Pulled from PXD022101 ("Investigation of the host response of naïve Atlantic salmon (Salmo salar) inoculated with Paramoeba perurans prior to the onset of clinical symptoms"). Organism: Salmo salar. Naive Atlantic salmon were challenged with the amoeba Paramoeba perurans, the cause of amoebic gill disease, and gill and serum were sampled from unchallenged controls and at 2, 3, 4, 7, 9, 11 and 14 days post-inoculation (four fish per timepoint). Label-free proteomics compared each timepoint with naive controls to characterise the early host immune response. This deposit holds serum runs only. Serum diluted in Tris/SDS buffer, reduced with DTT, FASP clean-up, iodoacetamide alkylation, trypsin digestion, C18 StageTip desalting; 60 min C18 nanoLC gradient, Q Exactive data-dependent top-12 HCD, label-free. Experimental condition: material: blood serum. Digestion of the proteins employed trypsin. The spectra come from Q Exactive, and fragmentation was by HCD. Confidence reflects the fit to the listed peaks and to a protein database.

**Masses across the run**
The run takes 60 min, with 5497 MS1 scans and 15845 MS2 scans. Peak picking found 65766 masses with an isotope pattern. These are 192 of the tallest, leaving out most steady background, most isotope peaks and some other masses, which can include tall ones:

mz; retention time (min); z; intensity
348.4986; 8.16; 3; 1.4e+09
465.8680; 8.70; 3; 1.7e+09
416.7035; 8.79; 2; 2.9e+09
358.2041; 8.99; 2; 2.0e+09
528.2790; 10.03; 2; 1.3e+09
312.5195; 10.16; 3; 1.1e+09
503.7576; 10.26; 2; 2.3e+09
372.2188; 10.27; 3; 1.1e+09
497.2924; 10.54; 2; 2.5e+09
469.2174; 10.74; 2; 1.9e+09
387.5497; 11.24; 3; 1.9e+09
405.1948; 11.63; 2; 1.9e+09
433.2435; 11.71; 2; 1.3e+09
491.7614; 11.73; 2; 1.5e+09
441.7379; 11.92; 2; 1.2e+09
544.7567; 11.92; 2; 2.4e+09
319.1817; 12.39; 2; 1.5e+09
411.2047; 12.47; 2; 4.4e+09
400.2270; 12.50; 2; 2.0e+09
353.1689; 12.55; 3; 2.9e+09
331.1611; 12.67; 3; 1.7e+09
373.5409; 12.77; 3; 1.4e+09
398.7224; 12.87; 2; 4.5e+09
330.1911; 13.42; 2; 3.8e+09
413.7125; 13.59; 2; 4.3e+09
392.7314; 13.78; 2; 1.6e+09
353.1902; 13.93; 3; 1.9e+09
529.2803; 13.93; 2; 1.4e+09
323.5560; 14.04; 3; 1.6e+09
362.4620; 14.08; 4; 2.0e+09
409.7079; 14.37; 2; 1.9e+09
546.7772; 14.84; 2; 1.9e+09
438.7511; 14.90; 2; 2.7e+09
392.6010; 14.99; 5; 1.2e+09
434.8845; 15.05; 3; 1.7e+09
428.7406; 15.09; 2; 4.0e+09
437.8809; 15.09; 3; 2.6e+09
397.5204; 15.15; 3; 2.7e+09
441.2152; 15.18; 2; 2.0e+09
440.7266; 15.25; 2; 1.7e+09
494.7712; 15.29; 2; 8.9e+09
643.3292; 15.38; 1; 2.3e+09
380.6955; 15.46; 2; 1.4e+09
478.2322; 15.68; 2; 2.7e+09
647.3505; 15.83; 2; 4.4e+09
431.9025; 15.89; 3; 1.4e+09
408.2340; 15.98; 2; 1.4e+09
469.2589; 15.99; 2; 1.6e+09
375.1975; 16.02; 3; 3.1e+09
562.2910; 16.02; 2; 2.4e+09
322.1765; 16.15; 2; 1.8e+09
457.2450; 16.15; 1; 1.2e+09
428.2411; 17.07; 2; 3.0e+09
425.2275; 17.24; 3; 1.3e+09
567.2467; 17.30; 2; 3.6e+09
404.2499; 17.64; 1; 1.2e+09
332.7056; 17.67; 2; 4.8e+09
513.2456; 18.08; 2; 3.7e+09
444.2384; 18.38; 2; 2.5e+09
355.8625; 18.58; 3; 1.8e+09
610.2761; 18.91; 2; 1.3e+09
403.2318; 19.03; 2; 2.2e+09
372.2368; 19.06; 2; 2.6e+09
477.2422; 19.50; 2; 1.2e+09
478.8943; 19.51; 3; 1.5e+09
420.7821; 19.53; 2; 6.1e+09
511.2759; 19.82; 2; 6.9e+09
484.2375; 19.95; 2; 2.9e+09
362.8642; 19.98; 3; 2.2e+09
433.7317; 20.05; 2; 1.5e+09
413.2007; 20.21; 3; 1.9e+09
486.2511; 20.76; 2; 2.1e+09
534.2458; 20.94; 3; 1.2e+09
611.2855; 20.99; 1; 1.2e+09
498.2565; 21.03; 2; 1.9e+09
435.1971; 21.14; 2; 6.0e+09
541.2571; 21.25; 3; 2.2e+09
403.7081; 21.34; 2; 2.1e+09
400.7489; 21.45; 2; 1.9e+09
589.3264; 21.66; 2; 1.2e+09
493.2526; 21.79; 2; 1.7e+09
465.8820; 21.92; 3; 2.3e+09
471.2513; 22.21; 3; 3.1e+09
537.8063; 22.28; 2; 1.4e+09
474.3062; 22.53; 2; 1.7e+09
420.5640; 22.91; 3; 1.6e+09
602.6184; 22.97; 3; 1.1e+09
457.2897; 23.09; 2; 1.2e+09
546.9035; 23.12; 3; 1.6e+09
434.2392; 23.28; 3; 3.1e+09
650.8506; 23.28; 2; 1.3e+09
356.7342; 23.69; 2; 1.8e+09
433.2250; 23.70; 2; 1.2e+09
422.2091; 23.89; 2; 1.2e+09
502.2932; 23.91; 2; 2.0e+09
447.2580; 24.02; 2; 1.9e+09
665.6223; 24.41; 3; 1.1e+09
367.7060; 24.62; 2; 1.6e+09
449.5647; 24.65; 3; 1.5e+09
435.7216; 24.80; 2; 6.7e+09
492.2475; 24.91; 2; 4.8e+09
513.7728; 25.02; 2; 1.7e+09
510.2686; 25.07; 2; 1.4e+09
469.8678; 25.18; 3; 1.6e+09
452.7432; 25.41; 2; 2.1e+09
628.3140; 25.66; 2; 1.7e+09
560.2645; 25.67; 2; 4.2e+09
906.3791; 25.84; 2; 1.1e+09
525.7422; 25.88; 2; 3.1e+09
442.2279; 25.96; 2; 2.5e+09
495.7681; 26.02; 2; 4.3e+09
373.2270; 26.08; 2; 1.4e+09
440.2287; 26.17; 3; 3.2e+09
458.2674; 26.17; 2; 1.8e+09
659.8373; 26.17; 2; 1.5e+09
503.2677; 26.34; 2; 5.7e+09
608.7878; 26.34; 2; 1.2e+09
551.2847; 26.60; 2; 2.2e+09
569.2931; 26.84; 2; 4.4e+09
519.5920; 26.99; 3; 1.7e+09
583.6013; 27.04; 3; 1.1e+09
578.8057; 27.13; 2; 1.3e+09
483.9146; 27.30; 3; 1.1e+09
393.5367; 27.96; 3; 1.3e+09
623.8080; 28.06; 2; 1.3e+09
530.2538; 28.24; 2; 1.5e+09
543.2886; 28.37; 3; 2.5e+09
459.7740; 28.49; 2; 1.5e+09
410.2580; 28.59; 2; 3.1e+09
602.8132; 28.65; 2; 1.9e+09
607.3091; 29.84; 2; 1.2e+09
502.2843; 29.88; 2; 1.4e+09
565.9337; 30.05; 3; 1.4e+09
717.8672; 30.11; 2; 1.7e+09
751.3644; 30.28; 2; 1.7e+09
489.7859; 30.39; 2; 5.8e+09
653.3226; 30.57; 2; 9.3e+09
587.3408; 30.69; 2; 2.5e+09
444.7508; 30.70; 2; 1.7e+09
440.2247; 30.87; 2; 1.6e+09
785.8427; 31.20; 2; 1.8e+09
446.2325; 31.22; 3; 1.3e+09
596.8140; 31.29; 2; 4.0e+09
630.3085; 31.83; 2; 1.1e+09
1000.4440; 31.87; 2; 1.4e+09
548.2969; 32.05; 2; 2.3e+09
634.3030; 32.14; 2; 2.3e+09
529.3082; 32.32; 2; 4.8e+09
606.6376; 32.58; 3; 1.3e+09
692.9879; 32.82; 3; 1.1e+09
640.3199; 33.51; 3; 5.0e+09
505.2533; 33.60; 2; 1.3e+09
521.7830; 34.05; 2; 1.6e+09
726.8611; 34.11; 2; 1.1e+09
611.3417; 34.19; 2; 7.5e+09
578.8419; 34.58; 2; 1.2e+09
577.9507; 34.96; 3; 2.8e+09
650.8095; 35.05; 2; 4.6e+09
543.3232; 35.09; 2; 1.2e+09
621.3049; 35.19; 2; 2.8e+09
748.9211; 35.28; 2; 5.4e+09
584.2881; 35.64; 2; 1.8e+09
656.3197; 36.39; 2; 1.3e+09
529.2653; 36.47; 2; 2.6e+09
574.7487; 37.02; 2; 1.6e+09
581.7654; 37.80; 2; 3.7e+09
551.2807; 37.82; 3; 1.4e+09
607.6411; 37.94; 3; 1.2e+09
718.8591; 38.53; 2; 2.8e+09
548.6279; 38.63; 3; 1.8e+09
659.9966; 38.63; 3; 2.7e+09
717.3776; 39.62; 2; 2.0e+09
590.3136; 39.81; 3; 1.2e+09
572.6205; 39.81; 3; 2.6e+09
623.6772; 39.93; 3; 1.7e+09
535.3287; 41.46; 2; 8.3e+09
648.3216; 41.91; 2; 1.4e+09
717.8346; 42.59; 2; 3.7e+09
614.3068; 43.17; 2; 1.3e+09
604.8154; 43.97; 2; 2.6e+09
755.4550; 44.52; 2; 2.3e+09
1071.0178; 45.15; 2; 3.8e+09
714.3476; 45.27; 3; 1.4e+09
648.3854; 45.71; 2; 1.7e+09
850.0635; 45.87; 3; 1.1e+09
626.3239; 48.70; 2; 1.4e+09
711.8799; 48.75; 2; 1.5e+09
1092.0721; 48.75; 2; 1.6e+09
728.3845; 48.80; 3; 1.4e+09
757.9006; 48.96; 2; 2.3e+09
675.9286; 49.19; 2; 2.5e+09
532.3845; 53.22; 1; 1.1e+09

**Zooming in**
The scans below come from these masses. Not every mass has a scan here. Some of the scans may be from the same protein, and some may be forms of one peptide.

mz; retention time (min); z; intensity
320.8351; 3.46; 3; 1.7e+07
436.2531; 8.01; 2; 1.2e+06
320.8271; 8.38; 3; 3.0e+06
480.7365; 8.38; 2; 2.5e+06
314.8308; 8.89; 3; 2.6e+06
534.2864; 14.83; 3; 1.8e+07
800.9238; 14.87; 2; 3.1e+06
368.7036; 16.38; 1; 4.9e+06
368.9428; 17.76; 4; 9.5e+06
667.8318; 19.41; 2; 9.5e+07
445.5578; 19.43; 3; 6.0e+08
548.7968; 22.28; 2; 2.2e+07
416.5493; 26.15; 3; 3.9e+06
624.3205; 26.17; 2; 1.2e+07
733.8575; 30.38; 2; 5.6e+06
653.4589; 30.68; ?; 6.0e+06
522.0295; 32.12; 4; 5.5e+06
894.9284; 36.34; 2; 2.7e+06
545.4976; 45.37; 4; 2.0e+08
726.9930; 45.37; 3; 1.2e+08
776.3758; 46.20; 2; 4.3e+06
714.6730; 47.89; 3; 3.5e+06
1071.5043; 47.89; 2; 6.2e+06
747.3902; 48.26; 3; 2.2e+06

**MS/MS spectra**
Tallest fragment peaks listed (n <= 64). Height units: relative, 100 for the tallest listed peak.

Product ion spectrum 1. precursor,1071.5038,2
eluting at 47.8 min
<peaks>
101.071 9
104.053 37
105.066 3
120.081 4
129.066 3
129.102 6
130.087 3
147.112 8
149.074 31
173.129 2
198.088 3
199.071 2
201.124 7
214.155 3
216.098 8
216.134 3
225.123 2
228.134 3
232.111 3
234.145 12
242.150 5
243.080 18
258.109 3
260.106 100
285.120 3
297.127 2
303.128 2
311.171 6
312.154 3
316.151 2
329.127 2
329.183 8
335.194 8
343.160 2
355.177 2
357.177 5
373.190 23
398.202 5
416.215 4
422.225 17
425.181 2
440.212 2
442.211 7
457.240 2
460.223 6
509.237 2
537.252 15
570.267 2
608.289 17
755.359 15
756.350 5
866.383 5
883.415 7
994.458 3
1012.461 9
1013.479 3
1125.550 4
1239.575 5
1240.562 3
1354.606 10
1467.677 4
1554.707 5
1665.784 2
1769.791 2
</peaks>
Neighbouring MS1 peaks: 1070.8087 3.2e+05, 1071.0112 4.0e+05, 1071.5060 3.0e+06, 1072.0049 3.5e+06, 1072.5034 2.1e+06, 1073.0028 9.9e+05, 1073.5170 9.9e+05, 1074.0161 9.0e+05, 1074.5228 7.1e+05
ID: MQLSQSLDNLQ(+0.98)QFADSTSK
Posterior probability: 85%
Alternative assignments: MQLSQSLDNLQQ(+0.98)FADSTSK (prob. 10%)
Explained peaks (best match): 101.071 imm Q; 104.053 imm M; 120.081 imm F; 129.102 y1-H2O+; 130.087 y1-NH3+; 147.112 y1+; 173.129 LS-CO internal; 198.088 SQ-H2O internal; 201.124 LS internal; 214.155 QL-CO internal; 216.098 SQ internal; 216.134 y2-H2O+; 228.134 NL internal; 232.111 a2+; 234.145 y2+; 242.150 QL internal; 243.080 b2-NH3+; 258.109 Q(+0.98)Q internal; 260.106 b2+; 285.120 SQS-H2O internal; 303.128 SQS internal; 311.171 QLS-H2O internal; 316.151 SLD internal; 329.183 QLS internal; 335.194 y3+; 343.160 LDN internal; 355.177 b3-H2O+; 357.177 NLQ(+0.98) internal; 373.190 b3+; 416.215 LSQS internal; 422.225 y4+; 442.211 b4-H2O+; 457.240 QLSQ internal; 460.223 b4+; 537.252 y5+; 570.267 b5-H2O+; 608.289 y6+; 755.359 y7+; 866.383 y8-NH3+; 883.415 y8+; 994.458 y9-H2O+; 1012.461 y9+; 1125.550 y10+; 1239.575 y11+; 1354.606 y12+; 1467.677 y13+; 1554.707 y14+; 1665.784 y15-NH3+; 1769.791 y16+

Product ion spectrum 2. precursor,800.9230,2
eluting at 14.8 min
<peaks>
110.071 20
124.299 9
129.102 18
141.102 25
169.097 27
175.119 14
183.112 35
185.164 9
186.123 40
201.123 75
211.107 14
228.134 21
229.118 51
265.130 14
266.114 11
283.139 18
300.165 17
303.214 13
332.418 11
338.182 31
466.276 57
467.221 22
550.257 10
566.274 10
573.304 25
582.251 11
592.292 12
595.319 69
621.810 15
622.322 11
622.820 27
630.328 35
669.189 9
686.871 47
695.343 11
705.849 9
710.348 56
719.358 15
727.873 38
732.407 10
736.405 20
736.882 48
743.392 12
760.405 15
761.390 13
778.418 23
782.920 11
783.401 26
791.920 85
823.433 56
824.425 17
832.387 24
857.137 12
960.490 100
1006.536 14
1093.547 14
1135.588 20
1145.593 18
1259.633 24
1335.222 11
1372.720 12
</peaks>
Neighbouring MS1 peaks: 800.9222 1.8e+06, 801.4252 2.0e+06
ID: EVLNK(+57.02)HIDEYRK
Posterior probability: 75%
Alternative assignments: other (prob. 25%)
Explained peaks: 110.071 imm H; 129.102 y1-H2O+; 201.123 a2+; 211.107 b2-H2O+; 228.134 LN internal; 229.118 b2+; 300.165 NK(+57.02) internal; 303.214 y2+; 466.276 y3+; 573.304 y8++; 595.319 y4+; 621.810 y9-NH3++; 630.328 y9++; 686.871 y10++; 710.348 y5+; 719.358 b11-NH3++; 727.873 b11++; 736.405 y11++; 760.405 b6-H2O+; 761.390 b6-NH3+; 778.418 b6+; 791.920 prec-H2O++; 823.433 y6+; 960.490 y7+; 1006.536 b8+; 1135.588 b9+; 1145.593 y8+; 1259.633 y9+; 1372.720 y10+

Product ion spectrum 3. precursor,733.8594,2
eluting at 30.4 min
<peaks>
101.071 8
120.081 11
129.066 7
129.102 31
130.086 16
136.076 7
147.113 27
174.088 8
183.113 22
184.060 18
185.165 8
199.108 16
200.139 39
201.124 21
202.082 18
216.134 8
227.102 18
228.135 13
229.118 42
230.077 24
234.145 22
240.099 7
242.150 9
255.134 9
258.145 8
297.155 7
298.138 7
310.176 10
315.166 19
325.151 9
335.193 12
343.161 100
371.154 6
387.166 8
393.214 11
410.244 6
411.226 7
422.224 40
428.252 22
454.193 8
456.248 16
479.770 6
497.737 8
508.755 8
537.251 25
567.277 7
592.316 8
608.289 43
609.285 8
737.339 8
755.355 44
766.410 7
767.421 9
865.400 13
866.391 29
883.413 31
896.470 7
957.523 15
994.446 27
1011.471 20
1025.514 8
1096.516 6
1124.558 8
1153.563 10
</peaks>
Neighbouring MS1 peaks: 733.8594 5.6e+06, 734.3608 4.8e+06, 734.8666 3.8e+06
Against scan 1, this peptide measures about 675.29 Da lighter. Shared peaks include scan 1's y1+, y2+, y3+, y4+, y5+, y6+, y7+ and y8+.
ID: LDNLQQFADSTSK
Posterior probability: 99%
Explained peaks: 101.071 imm Q; 120.081 imm F; 129.102 y1-H2O+; 130.086 y1-NH3+; 147.113 y1+; 200.139 NL-CO internal; 201.124 a2+; 202.082 DN-CO internal; 216.134 y2-H2O+; 228.135 NL internal; 229.118 b2+; 230.077 DN internal; 234.145 y2+; 242.150 LQ internal; 315.166 a3+; 325.151 b3-H2O+; 335.193 y3+; 343.161 b3+; 422.224 y4+; 428.252 a4+; 456.248 b4+; 537.251 y5+; 567.277 b5-NH3+; 608.289 y6+; 737.339 y7-H2O+; 755.355 y7+; 865.400 y8-H2O+; 866.391 y8-NH3+; 883.413 y8+; 994.446 y9-NH3+; 1011.471 y9+; 1124.558 y10+

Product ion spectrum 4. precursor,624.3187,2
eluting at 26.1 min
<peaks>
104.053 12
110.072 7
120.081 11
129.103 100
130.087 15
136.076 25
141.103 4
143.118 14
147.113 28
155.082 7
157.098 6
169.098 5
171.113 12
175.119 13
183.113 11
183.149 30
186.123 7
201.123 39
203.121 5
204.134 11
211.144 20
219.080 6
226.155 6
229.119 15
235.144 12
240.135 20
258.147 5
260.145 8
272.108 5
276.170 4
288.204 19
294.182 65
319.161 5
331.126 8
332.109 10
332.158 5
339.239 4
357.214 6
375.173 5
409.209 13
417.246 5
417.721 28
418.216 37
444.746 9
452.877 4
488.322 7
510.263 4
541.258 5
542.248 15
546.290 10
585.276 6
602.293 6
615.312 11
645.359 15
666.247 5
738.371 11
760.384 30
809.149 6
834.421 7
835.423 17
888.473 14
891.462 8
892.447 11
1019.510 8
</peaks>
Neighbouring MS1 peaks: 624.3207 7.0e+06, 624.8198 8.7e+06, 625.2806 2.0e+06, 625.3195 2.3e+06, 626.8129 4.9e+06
ID: EVMKDVEELR
Posterior probability: 99%
Explained peaks: 104.053 imm M; 175.119 y1+; 201.123 a2+; 229.119 b2+; 288.204 y2+; 375.173 MKD internal; 417.246 y3+; 444.746 y7++; 510.263 y8++; 546.290 y4+; 585.276 b5-H2O+; 615.312 prec-H2O++; 645.359 y5+; 760.384 y6+; 888.473 y7+

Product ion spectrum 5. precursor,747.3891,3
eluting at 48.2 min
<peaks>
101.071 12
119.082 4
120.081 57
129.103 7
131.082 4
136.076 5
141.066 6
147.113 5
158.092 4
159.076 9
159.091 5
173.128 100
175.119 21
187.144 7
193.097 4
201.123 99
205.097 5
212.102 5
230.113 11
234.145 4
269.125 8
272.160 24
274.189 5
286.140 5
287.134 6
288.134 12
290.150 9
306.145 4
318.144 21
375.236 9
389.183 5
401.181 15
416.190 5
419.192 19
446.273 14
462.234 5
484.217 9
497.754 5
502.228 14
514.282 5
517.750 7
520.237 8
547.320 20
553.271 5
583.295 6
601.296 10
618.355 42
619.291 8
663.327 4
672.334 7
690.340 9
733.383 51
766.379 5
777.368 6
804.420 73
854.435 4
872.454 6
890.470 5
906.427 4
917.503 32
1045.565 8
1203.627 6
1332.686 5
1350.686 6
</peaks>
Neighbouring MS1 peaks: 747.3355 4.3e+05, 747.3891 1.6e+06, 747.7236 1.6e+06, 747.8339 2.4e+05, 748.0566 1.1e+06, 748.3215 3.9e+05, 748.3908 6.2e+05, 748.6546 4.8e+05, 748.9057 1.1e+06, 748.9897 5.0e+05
ID: no peptide assigned

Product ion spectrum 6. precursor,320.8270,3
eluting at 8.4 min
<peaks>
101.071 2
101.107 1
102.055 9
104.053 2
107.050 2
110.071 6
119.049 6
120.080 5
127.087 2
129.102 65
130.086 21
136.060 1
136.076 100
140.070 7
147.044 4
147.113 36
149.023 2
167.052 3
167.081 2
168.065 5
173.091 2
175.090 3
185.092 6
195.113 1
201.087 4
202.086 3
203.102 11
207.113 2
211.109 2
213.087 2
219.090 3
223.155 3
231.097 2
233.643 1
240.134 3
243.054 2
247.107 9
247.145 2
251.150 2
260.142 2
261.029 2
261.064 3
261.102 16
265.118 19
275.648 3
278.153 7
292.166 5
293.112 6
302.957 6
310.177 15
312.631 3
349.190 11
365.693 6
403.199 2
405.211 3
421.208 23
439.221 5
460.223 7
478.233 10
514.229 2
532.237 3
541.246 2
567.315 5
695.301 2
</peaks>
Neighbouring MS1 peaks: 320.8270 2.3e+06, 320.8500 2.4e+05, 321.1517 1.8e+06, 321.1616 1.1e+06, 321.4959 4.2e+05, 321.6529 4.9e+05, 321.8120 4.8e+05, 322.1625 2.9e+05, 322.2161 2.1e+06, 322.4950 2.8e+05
ID: TEYKEYK
Posterior probability: 99%
Explained peaks: 101.107 imm K; 102.055 imm E; 129.102 y1-H2O+; 130.086 y1-NH3+; 136.076 imm Y; 147.113 y1+; 203.102 a2+; 211.109 y3-H2O++; 213.087 b2-H2O+; 231.097 b2+; 265.118 EY-CO internal; 275.648 y4-NH3++; 292.166 y2-H2O+; 293.112 EY internal; 310.177 y2+; 365.693 y5++; 421.208 y3-H2O+; 439.221 y3+; 567.315 y4+

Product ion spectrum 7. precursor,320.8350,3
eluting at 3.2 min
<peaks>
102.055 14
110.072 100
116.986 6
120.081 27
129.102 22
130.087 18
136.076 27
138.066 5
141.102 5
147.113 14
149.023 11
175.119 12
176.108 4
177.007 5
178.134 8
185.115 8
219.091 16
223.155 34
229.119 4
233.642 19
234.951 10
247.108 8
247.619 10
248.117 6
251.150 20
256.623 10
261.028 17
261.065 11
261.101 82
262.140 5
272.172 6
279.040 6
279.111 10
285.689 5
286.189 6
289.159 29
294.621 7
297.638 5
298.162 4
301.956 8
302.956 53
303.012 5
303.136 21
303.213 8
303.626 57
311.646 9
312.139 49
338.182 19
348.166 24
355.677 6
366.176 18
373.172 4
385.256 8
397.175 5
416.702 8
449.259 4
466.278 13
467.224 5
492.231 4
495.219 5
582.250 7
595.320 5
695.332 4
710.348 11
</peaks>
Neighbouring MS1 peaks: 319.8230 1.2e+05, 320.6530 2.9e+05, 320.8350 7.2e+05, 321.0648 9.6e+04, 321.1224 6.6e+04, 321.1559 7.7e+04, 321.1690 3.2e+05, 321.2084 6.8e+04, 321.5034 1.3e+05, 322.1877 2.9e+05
ID: HIDEYRK
Posterior probability: 99%
Explained peaks: 102.055 imm E; 110.072 imm H; 129.102 y1-H2O+; 130.087 y1-NH3+; 136.076 imm Y; 147.113 y1+; 223.155 a2+; 229.119 ID internal; 233.642 y3++; 251.150 b2+; 286.189 y2-NH3+; 289.159 y4-H2O++; 298.162 y4++; 303.213 y2+; 338.182 a3+; 348.166 b3-H2O+; 355.677 y5++; 366.176 b3+; 466.278 y3+; 467.224 a4+; 495.219 b4+; 595.320 y4+; 710.348 y5+

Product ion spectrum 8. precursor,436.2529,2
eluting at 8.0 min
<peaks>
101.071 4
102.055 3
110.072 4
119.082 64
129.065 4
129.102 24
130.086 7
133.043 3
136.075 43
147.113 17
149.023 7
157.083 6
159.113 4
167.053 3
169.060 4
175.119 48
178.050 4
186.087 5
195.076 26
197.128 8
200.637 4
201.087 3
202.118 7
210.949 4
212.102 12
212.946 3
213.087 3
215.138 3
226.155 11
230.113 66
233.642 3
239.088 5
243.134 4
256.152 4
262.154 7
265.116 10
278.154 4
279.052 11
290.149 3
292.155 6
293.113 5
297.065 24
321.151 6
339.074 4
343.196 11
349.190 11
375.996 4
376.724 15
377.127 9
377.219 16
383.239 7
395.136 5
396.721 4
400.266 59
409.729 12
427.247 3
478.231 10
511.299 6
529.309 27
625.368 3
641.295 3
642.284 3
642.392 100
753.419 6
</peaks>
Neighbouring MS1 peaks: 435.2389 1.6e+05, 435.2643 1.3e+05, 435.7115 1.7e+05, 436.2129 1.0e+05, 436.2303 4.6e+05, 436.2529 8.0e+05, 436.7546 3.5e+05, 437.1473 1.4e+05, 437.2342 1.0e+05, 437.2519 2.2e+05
ID: TQLEPKR
Posterior probability: 95%
Explained peaks: 101.071 imm Q; 102.055 imm E; 175.119 y1+; 202.118 a2+; 212.102 b2-H2O+; 213.087 b2-NH3+; 215.138 LE-CO internal; 226.155 PK internal; 230.113 b2+; 243.134 LE internal; 256.152 y4-H2O++; 343.196 b3+; 376.724 y6-H2O++; 377.219 y6-NH3++; 383.239 y3-NH3+; 400.266 y3+; 427.247 prec-H2O++; 511.299 y4-H2O+; 529.309 y4+; 625.368 y5-NH3+; 642.392 y5+; 753.419 y6-NH3+

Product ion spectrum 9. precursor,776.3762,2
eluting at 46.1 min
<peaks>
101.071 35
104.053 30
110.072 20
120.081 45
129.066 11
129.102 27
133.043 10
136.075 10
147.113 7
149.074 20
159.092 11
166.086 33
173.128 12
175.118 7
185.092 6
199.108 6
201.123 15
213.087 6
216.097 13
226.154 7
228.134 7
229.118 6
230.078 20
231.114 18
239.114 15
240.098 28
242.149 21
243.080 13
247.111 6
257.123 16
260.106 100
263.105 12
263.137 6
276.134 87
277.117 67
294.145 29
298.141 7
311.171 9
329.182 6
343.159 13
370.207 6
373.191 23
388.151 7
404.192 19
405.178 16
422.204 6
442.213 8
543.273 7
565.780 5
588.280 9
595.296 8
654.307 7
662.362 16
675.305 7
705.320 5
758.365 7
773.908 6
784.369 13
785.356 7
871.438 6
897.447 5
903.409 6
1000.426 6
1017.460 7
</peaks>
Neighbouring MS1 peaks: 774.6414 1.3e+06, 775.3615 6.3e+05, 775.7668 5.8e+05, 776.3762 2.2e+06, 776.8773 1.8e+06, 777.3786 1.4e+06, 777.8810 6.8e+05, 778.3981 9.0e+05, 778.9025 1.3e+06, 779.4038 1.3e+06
Relative to scan 1, this peptide measures about 590.26 Da lighter. Recurring here: that scan's b2+ and b3+. Moved by the same mass: scan 1's y9+ to 422.204 (y3+ here).
ID: MQLSQSLDNLQQF
Posterior probability: 99%
Explained peaks: 101.071 imm Q; 104.053 imm M; 120.081 imm F; 166.086 y1+; 243.080 b2-NH3+; 260.106 b2+; 276.134 y2-H2O+; 277.117 y2-NH3+; 294.145 y2+; 311.171 QLS-H2O internal; 329.182 QLS internal; 343.159 LDN internal; 370.207 LQQ internal; 373.191 b3+; 404.192 y3-H2O+; 405.178 y3-NH3+; 422.204 y3+; 442.213 b4-H2O+; 588.280 b5+; 675.305 b6+; 1017.460 b9+

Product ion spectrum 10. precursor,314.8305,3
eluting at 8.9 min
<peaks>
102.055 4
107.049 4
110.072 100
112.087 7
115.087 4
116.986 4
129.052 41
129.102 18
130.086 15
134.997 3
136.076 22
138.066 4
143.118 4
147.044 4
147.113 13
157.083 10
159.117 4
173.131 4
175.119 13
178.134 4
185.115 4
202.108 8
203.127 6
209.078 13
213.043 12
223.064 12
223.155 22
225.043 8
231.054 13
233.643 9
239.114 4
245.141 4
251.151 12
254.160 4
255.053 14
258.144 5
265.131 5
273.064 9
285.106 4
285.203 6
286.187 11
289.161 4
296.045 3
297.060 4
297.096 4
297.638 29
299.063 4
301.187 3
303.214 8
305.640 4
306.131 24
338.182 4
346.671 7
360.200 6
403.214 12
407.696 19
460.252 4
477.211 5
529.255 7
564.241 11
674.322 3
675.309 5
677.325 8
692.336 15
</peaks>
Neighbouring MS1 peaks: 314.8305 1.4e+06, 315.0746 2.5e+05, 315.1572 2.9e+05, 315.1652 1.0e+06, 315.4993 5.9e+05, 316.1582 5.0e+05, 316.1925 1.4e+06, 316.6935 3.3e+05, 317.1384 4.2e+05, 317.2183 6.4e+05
ID: HID(-18.01)EYRK
Posterior probability: 50%
Alternative assignments: HIDE(-18.01)YRK (prob. 40%)
Explained peaks (best match): 102.055 imm E; 110.072 imm H; 112.087 imm R-NH3; 129.102 y1-H2O+; 130.086 y1-NH3+; 136.076 imm Y; 147.113 y1+; 223.155 a2+; 233.643 y3++; 251.151 b2+; 285.203 y2-H2O+; 286.187 y2-NH3+; 289.161 y4-H2O++; 303.214 y2+; 346.671 y5++; 403.214 y6++; 477.211 b4+; 674.322 y5-H2O+; 675.309 y5-NH3+; 692.336 y5+

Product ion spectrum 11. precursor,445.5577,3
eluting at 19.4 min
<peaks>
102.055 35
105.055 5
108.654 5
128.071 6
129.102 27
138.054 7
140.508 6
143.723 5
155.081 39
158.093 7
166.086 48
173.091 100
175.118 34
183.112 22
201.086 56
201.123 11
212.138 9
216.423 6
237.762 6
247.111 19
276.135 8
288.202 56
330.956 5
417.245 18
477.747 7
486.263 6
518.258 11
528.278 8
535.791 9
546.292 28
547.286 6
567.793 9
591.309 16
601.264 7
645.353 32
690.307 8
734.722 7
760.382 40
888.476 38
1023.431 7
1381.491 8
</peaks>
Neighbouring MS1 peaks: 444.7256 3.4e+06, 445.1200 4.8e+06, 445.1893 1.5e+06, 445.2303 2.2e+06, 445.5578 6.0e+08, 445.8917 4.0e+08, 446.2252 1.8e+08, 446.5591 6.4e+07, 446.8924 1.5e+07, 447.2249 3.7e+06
Against scan 4, this peptide measures about 87.03 Da heavier. Shared peaks include scan 4's y1+, y2+, y3+, y4+, y5+, y6+ and y7+.
ID: AEVM(+15.99)KDVEELR
Posterior probability: 99%
Explained peaks: 102.055 imm E; 158.093 y1-NH3+; 173.091 a2+; 175.118 y1+; 201.086 b2+; 247.111 VM(+15.99) internal; 276.135 M(+15.99)K internal; 288.202 y2+; 417.245 y3+; 486.263 y8-CH4SO++; 518.258 y8++; 528.278 y4-H2O+; 535.791 y9-CH4SO++; 546.292 y4+; 567.793 y9++; 645.353 y5+; 690.307 b6+; 760.382 y6+; 888.476 y7+

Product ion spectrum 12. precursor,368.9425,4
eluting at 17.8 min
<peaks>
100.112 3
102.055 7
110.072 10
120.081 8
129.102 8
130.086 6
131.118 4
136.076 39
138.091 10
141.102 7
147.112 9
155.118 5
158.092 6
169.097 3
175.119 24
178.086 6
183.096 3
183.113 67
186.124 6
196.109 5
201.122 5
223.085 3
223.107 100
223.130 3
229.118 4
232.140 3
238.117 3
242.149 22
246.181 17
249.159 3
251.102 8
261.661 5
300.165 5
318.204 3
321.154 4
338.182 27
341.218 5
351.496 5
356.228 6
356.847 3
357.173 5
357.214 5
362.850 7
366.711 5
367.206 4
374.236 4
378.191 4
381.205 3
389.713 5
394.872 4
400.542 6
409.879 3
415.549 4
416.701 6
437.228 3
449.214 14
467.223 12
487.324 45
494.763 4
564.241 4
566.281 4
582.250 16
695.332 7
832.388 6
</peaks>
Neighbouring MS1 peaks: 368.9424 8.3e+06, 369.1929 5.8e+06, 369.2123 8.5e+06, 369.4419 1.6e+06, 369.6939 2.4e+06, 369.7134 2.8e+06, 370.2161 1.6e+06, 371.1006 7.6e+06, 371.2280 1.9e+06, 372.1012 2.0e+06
ID: EVLNK(+57.02)HIDEYR
Posterior probability: 70%
Alternative assignments: other (prob. 30%)
Explained peaks: 102.055 a1+; 110.072 imm H; 136.076 imm Y; 158.092 y1-NH3+; 175.119 y1+; 201.122 a2+; 229.118 b2+; 321.154 y2-NH3+; 338.182 y2+; 381.205 b6-NH3++; 389.713 b6++; 415.549 y9+++; 416.701 y6++; 437.228 NK(+57.02)H internal; 449.214 y3-H2O+; 467.223 y3+; 494.763 b8-H2O++; 564.241 y4-H2O+; 566.281 y8++; 582.250 y4+; 695.332 y5+; 832.388 y6+

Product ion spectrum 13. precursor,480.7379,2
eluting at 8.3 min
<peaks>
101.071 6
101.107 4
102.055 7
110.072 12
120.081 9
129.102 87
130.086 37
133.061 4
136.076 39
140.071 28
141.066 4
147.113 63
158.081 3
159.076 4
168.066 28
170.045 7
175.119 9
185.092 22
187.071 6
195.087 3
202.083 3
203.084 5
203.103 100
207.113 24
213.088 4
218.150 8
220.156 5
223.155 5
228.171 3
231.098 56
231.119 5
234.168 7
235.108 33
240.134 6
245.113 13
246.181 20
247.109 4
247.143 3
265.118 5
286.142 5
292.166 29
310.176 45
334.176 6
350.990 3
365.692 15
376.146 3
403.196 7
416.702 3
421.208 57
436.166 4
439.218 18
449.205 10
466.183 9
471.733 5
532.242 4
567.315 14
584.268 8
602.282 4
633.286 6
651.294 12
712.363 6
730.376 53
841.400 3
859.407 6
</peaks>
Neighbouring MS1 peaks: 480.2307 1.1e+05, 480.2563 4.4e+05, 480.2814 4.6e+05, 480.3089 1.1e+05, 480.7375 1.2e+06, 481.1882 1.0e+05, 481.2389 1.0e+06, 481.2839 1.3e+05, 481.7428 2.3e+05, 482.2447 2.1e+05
Same neutral mass as scan 6, in a different charge state and at about the same time. Shared peaks include that scan's b2+, y1+, y2+, y3+, y4+ and y5++.
ID: TEYKEYK
Posterior probability: 99%
Explained peaks: 101.107 imm K; 102.055 imm E; 129.102 y1-H2O+; 130.086 y1-NH3+; 136.076 imm Y; 147.113 y1+; 203.103 a2+; 213.088 b2-H2O+; 231.098 b2+; 292.166 y2-H2O+; 310.176 y2+; 365.692 y5++; 376.146 b3-H2O+; 421.208 y3-H2O+; 439.218 y3+; 471.733 prec-H2O++; 567.315 y4+; 584.268 YKEY internal; 633.286 b5-H2O+; 651.294 b5+; 712.363 y5-H2O+; 730.376 y5+; 841.400 y6-H2O+

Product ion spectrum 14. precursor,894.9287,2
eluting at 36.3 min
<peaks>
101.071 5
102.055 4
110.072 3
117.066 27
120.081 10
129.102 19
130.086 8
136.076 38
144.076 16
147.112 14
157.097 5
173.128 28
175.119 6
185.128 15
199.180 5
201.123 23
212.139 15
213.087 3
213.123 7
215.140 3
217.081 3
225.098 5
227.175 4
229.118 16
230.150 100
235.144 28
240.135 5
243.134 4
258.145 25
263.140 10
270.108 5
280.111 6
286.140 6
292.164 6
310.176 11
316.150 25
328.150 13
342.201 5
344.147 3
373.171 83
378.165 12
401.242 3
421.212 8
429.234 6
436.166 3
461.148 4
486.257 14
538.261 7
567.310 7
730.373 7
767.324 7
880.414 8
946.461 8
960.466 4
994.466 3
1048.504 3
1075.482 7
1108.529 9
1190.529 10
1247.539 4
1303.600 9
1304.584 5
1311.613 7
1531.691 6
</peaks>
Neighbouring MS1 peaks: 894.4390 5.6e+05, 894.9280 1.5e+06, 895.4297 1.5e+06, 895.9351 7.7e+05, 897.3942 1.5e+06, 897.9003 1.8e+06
Compared with scan 13, the neutral mass is about 828.38 Da heavier. Recurring here: scan 13's y1+, y2+, y4+ and y5+.
ID: (+57.02)-SIDLLDDTEYKEYK
Posterior probability: 75%
Alternative assignments: other (prob. 25%)
Explained peaks: 102.055 imm E; 117.066 a1+; 129.102 y1-H2O+; 130.086 y1-NH3+; 136.076 imm Y; 147.112 y1+; 199.180 LL-CO internal; 201.123 ID-CO internal; 217.081 DT internal; 227.175 LL internal; 229.118 ID internal; 230.150 a2+; 240.135 b2-H2O+; 258.145 b2+; 292.164 y2-H2O+; 310.176 y2+; 342.201 IDL internal; 344.147 LDD internal; 373.171 b3+; 421.212 y3-H2O+; 461.148 DDTE internal; 486.257 b4+; 538.261 y8++; 567.310 y4+; 730.373 y5+; 960.466 y7+; 1075.482 y8+; 1190.529 y9+; 1303.600 y10+; 1531.691 y12+

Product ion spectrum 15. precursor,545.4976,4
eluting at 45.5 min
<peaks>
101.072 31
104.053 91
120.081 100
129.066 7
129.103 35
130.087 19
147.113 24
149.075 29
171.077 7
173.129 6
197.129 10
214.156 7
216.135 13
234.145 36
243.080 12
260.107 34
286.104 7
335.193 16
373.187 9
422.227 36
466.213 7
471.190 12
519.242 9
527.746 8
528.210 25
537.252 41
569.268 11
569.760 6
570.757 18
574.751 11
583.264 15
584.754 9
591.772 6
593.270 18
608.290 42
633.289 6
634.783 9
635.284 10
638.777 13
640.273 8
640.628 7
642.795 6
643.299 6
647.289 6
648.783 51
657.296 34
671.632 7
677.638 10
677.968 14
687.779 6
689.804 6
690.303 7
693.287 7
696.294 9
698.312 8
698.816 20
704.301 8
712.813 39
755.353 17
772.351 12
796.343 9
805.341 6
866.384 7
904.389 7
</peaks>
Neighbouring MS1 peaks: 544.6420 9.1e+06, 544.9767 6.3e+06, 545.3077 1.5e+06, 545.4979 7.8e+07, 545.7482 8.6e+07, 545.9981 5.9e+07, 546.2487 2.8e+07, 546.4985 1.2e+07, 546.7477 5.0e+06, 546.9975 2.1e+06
Relative to scan 1, the neutral mass is about 36.97 Da heavier. The peaks in common include that scan's b3+, y1+, y2+, y3+, y4+, y5+, y6+ and y7+.
ID: MQLSQSLDNLQQFADSTSK plus a potassium ion in place of a proton (+37.956 Da), site not determined
Posterior probability: 90%
Explained peaks: 101.072 imm Q; 104.053 imm M; 120.081 imm F; 129.103 y1-H2O+; 130.087 y1-NH3+; 147.113 y1+; 216.135 y2-H2O+; 234.145 y2+; 243.080 b2-NH3+; 260.107 b2+; 335.193 y3+; 373.187 b3+; 422.227 y4+; 519.242 y5-H2O+; 537.252 y5+; 608.290 y6+; 687.779 y12-NH3++; 696.294 y12++; 755.353 y7+; 866.384 y8-NH3+

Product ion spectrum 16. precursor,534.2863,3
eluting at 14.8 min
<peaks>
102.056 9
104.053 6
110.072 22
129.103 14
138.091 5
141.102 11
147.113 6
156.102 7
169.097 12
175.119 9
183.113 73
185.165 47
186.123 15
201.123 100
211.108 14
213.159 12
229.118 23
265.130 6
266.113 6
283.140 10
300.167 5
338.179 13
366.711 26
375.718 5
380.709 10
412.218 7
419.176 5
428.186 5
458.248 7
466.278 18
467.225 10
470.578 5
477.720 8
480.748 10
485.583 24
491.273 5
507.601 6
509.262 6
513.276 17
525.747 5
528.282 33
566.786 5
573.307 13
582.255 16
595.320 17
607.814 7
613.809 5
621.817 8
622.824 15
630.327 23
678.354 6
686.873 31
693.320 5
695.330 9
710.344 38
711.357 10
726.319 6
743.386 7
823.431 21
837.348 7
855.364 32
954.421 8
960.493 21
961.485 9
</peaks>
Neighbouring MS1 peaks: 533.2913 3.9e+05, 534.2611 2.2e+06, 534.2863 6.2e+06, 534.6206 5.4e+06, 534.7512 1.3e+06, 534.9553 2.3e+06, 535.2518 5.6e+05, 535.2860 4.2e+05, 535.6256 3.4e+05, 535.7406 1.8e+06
Against scan 7, this peptide measures about 640.35 Da heavier. Shared peaks include scan 7's y1+, y3+, y4+ and y5+.
ID: EVLNK(+57.02)HIDEYRK
Posterior probability: 75%
Alternative assignments: other (prob. 25%)
Explained peaks: 102.056 a1+; 110.072 imm H; 129.103 y1-H2O+; 147.113 y1+; 185.165 VL-CO internal; 201.123 a2+; 211.108 b2-H2O+; 213.159 VL internal; 229.118 b2+; 300.167 NK(+57.02) internal; 380.709 b6-H2O++; 412.218 y6++; 458.248 y10+++; 466.278 y3+; 480.748 y7++; 491.273 y11+++; 528.282 prec-H2O+++; 573.307 y8++; 595.320 y4+; 621.817 y9-NH3++; 630.327 y9++; 678.354 y10-NH3++; 686.873 y10++; 693.320 y5-NH3+; 710.344 y5+; 823.431 y6+; 960.493 y7+

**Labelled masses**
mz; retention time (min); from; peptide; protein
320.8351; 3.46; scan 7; HIDEYRK; Apolipoprotein A-I isoform X1 (A0A1S3NQ06)
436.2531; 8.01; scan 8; TQLEPKR; Apolipoprotein A-I isoform X1 (A0A1S3NQ06)
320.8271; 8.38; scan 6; TEYKEYK; Apolipoprotein A-I isoform X1 (A0A1S3NQ06)
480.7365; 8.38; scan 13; TEYKEYK; Apolipoprotein A-I isoform X1 (A0A1S3NQ06)
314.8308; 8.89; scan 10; HID(-18.01)EYRK (site uncertain); Apolipoprotein A-I isoform X1 (A0A1S3NQ06)
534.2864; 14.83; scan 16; EVLNK(+57.02)HIDEYRK (uncertain); Apolipoprotein A-I isoform X1 (A0A1S3NQ06), if the peptide is right
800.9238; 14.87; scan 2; EVLNK(+57.02)HIDEYRK (uncertain); Apolipoprotein A-I isoform X1 (A0A1S3NQ06), if the peptide is right
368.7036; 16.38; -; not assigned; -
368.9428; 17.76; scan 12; EVLNK(+57.02)HIDEYR (uncertain); Apolipoprotein A-I isoform X1 (A0A1S3NQ06), if the peptide is right
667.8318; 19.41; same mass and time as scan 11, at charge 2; AEVM(+15.99)KDVEELR; Apolipoprotein A-I isoform X1 (A0A1S3NQ06)
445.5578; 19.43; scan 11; AEVM(+15.99)KDVEELR; Apolipoprotein A-I isoform X1 (A0A1S3NQ06)
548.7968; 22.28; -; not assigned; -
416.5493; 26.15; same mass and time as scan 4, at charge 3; EVMKDVEELR; Apolipoprotein A-I isoform X1 (A0A1S3NQ06)
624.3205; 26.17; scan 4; EVMKDVEELR; Apolipoprotein A-I isoform X1 (A0A1S3NQ06)
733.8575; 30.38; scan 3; LDNLQQFADSTSK; Apolipoprotein A-I isoform X1 (A0A1S3NQ06)
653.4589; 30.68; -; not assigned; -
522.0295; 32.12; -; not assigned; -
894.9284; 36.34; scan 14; (+57.02)-SIDLLDDTEYKEYK (uncertain); Apolipoprotein A-I isoform X1 (A0A1S3NQ06), if the peptide is right
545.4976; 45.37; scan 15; MQLSQSLDNLQQFADSTSK, carrying a potassium ion in place of a proton (+37.956 Da) at an undetermined site; Apolipoprotein A-I isoform X1 (A0A1S3NQ06)
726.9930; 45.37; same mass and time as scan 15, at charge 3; MQLSQSLDNLQQFADSTSK and a potassium ion in place of a proton (+37.956 Da), position not fixed by the fragments; Apolipoprotein A-I isoform X1 (A0A1S3NQ06)
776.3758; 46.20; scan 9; MQLSQSLDNLQQF; Apolipoprotein A-I isoform X1 (A0A1S3NQ06)
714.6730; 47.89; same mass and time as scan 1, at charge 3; MQLSQSLDNLQ(+0.98)QFADSTSK (site uncertain); Apolipoprotein A-I isoform X1 (A0A1S3NQ06)
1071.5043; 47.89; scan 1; MQLSQSLDNLQ(+0.98)QFADSTSK (site uncertain); Apolipoprotein A-I isoform X1 (A0A1S3NQ06)
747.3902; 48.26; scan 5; not assigned; -

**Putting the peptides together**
- Scans 1, 3, 4, 6, 7, 8, 9, 10, 11, 13 and 15: 8 peptides of Apolipoprotein A-I isoform X1 (LOC100136573, A0A1S3NQ06). These scans cover residues 57-82, 104-121 and 131-137 of its 262 residues. Scans 2, 12, 14 and 16 may belong here too.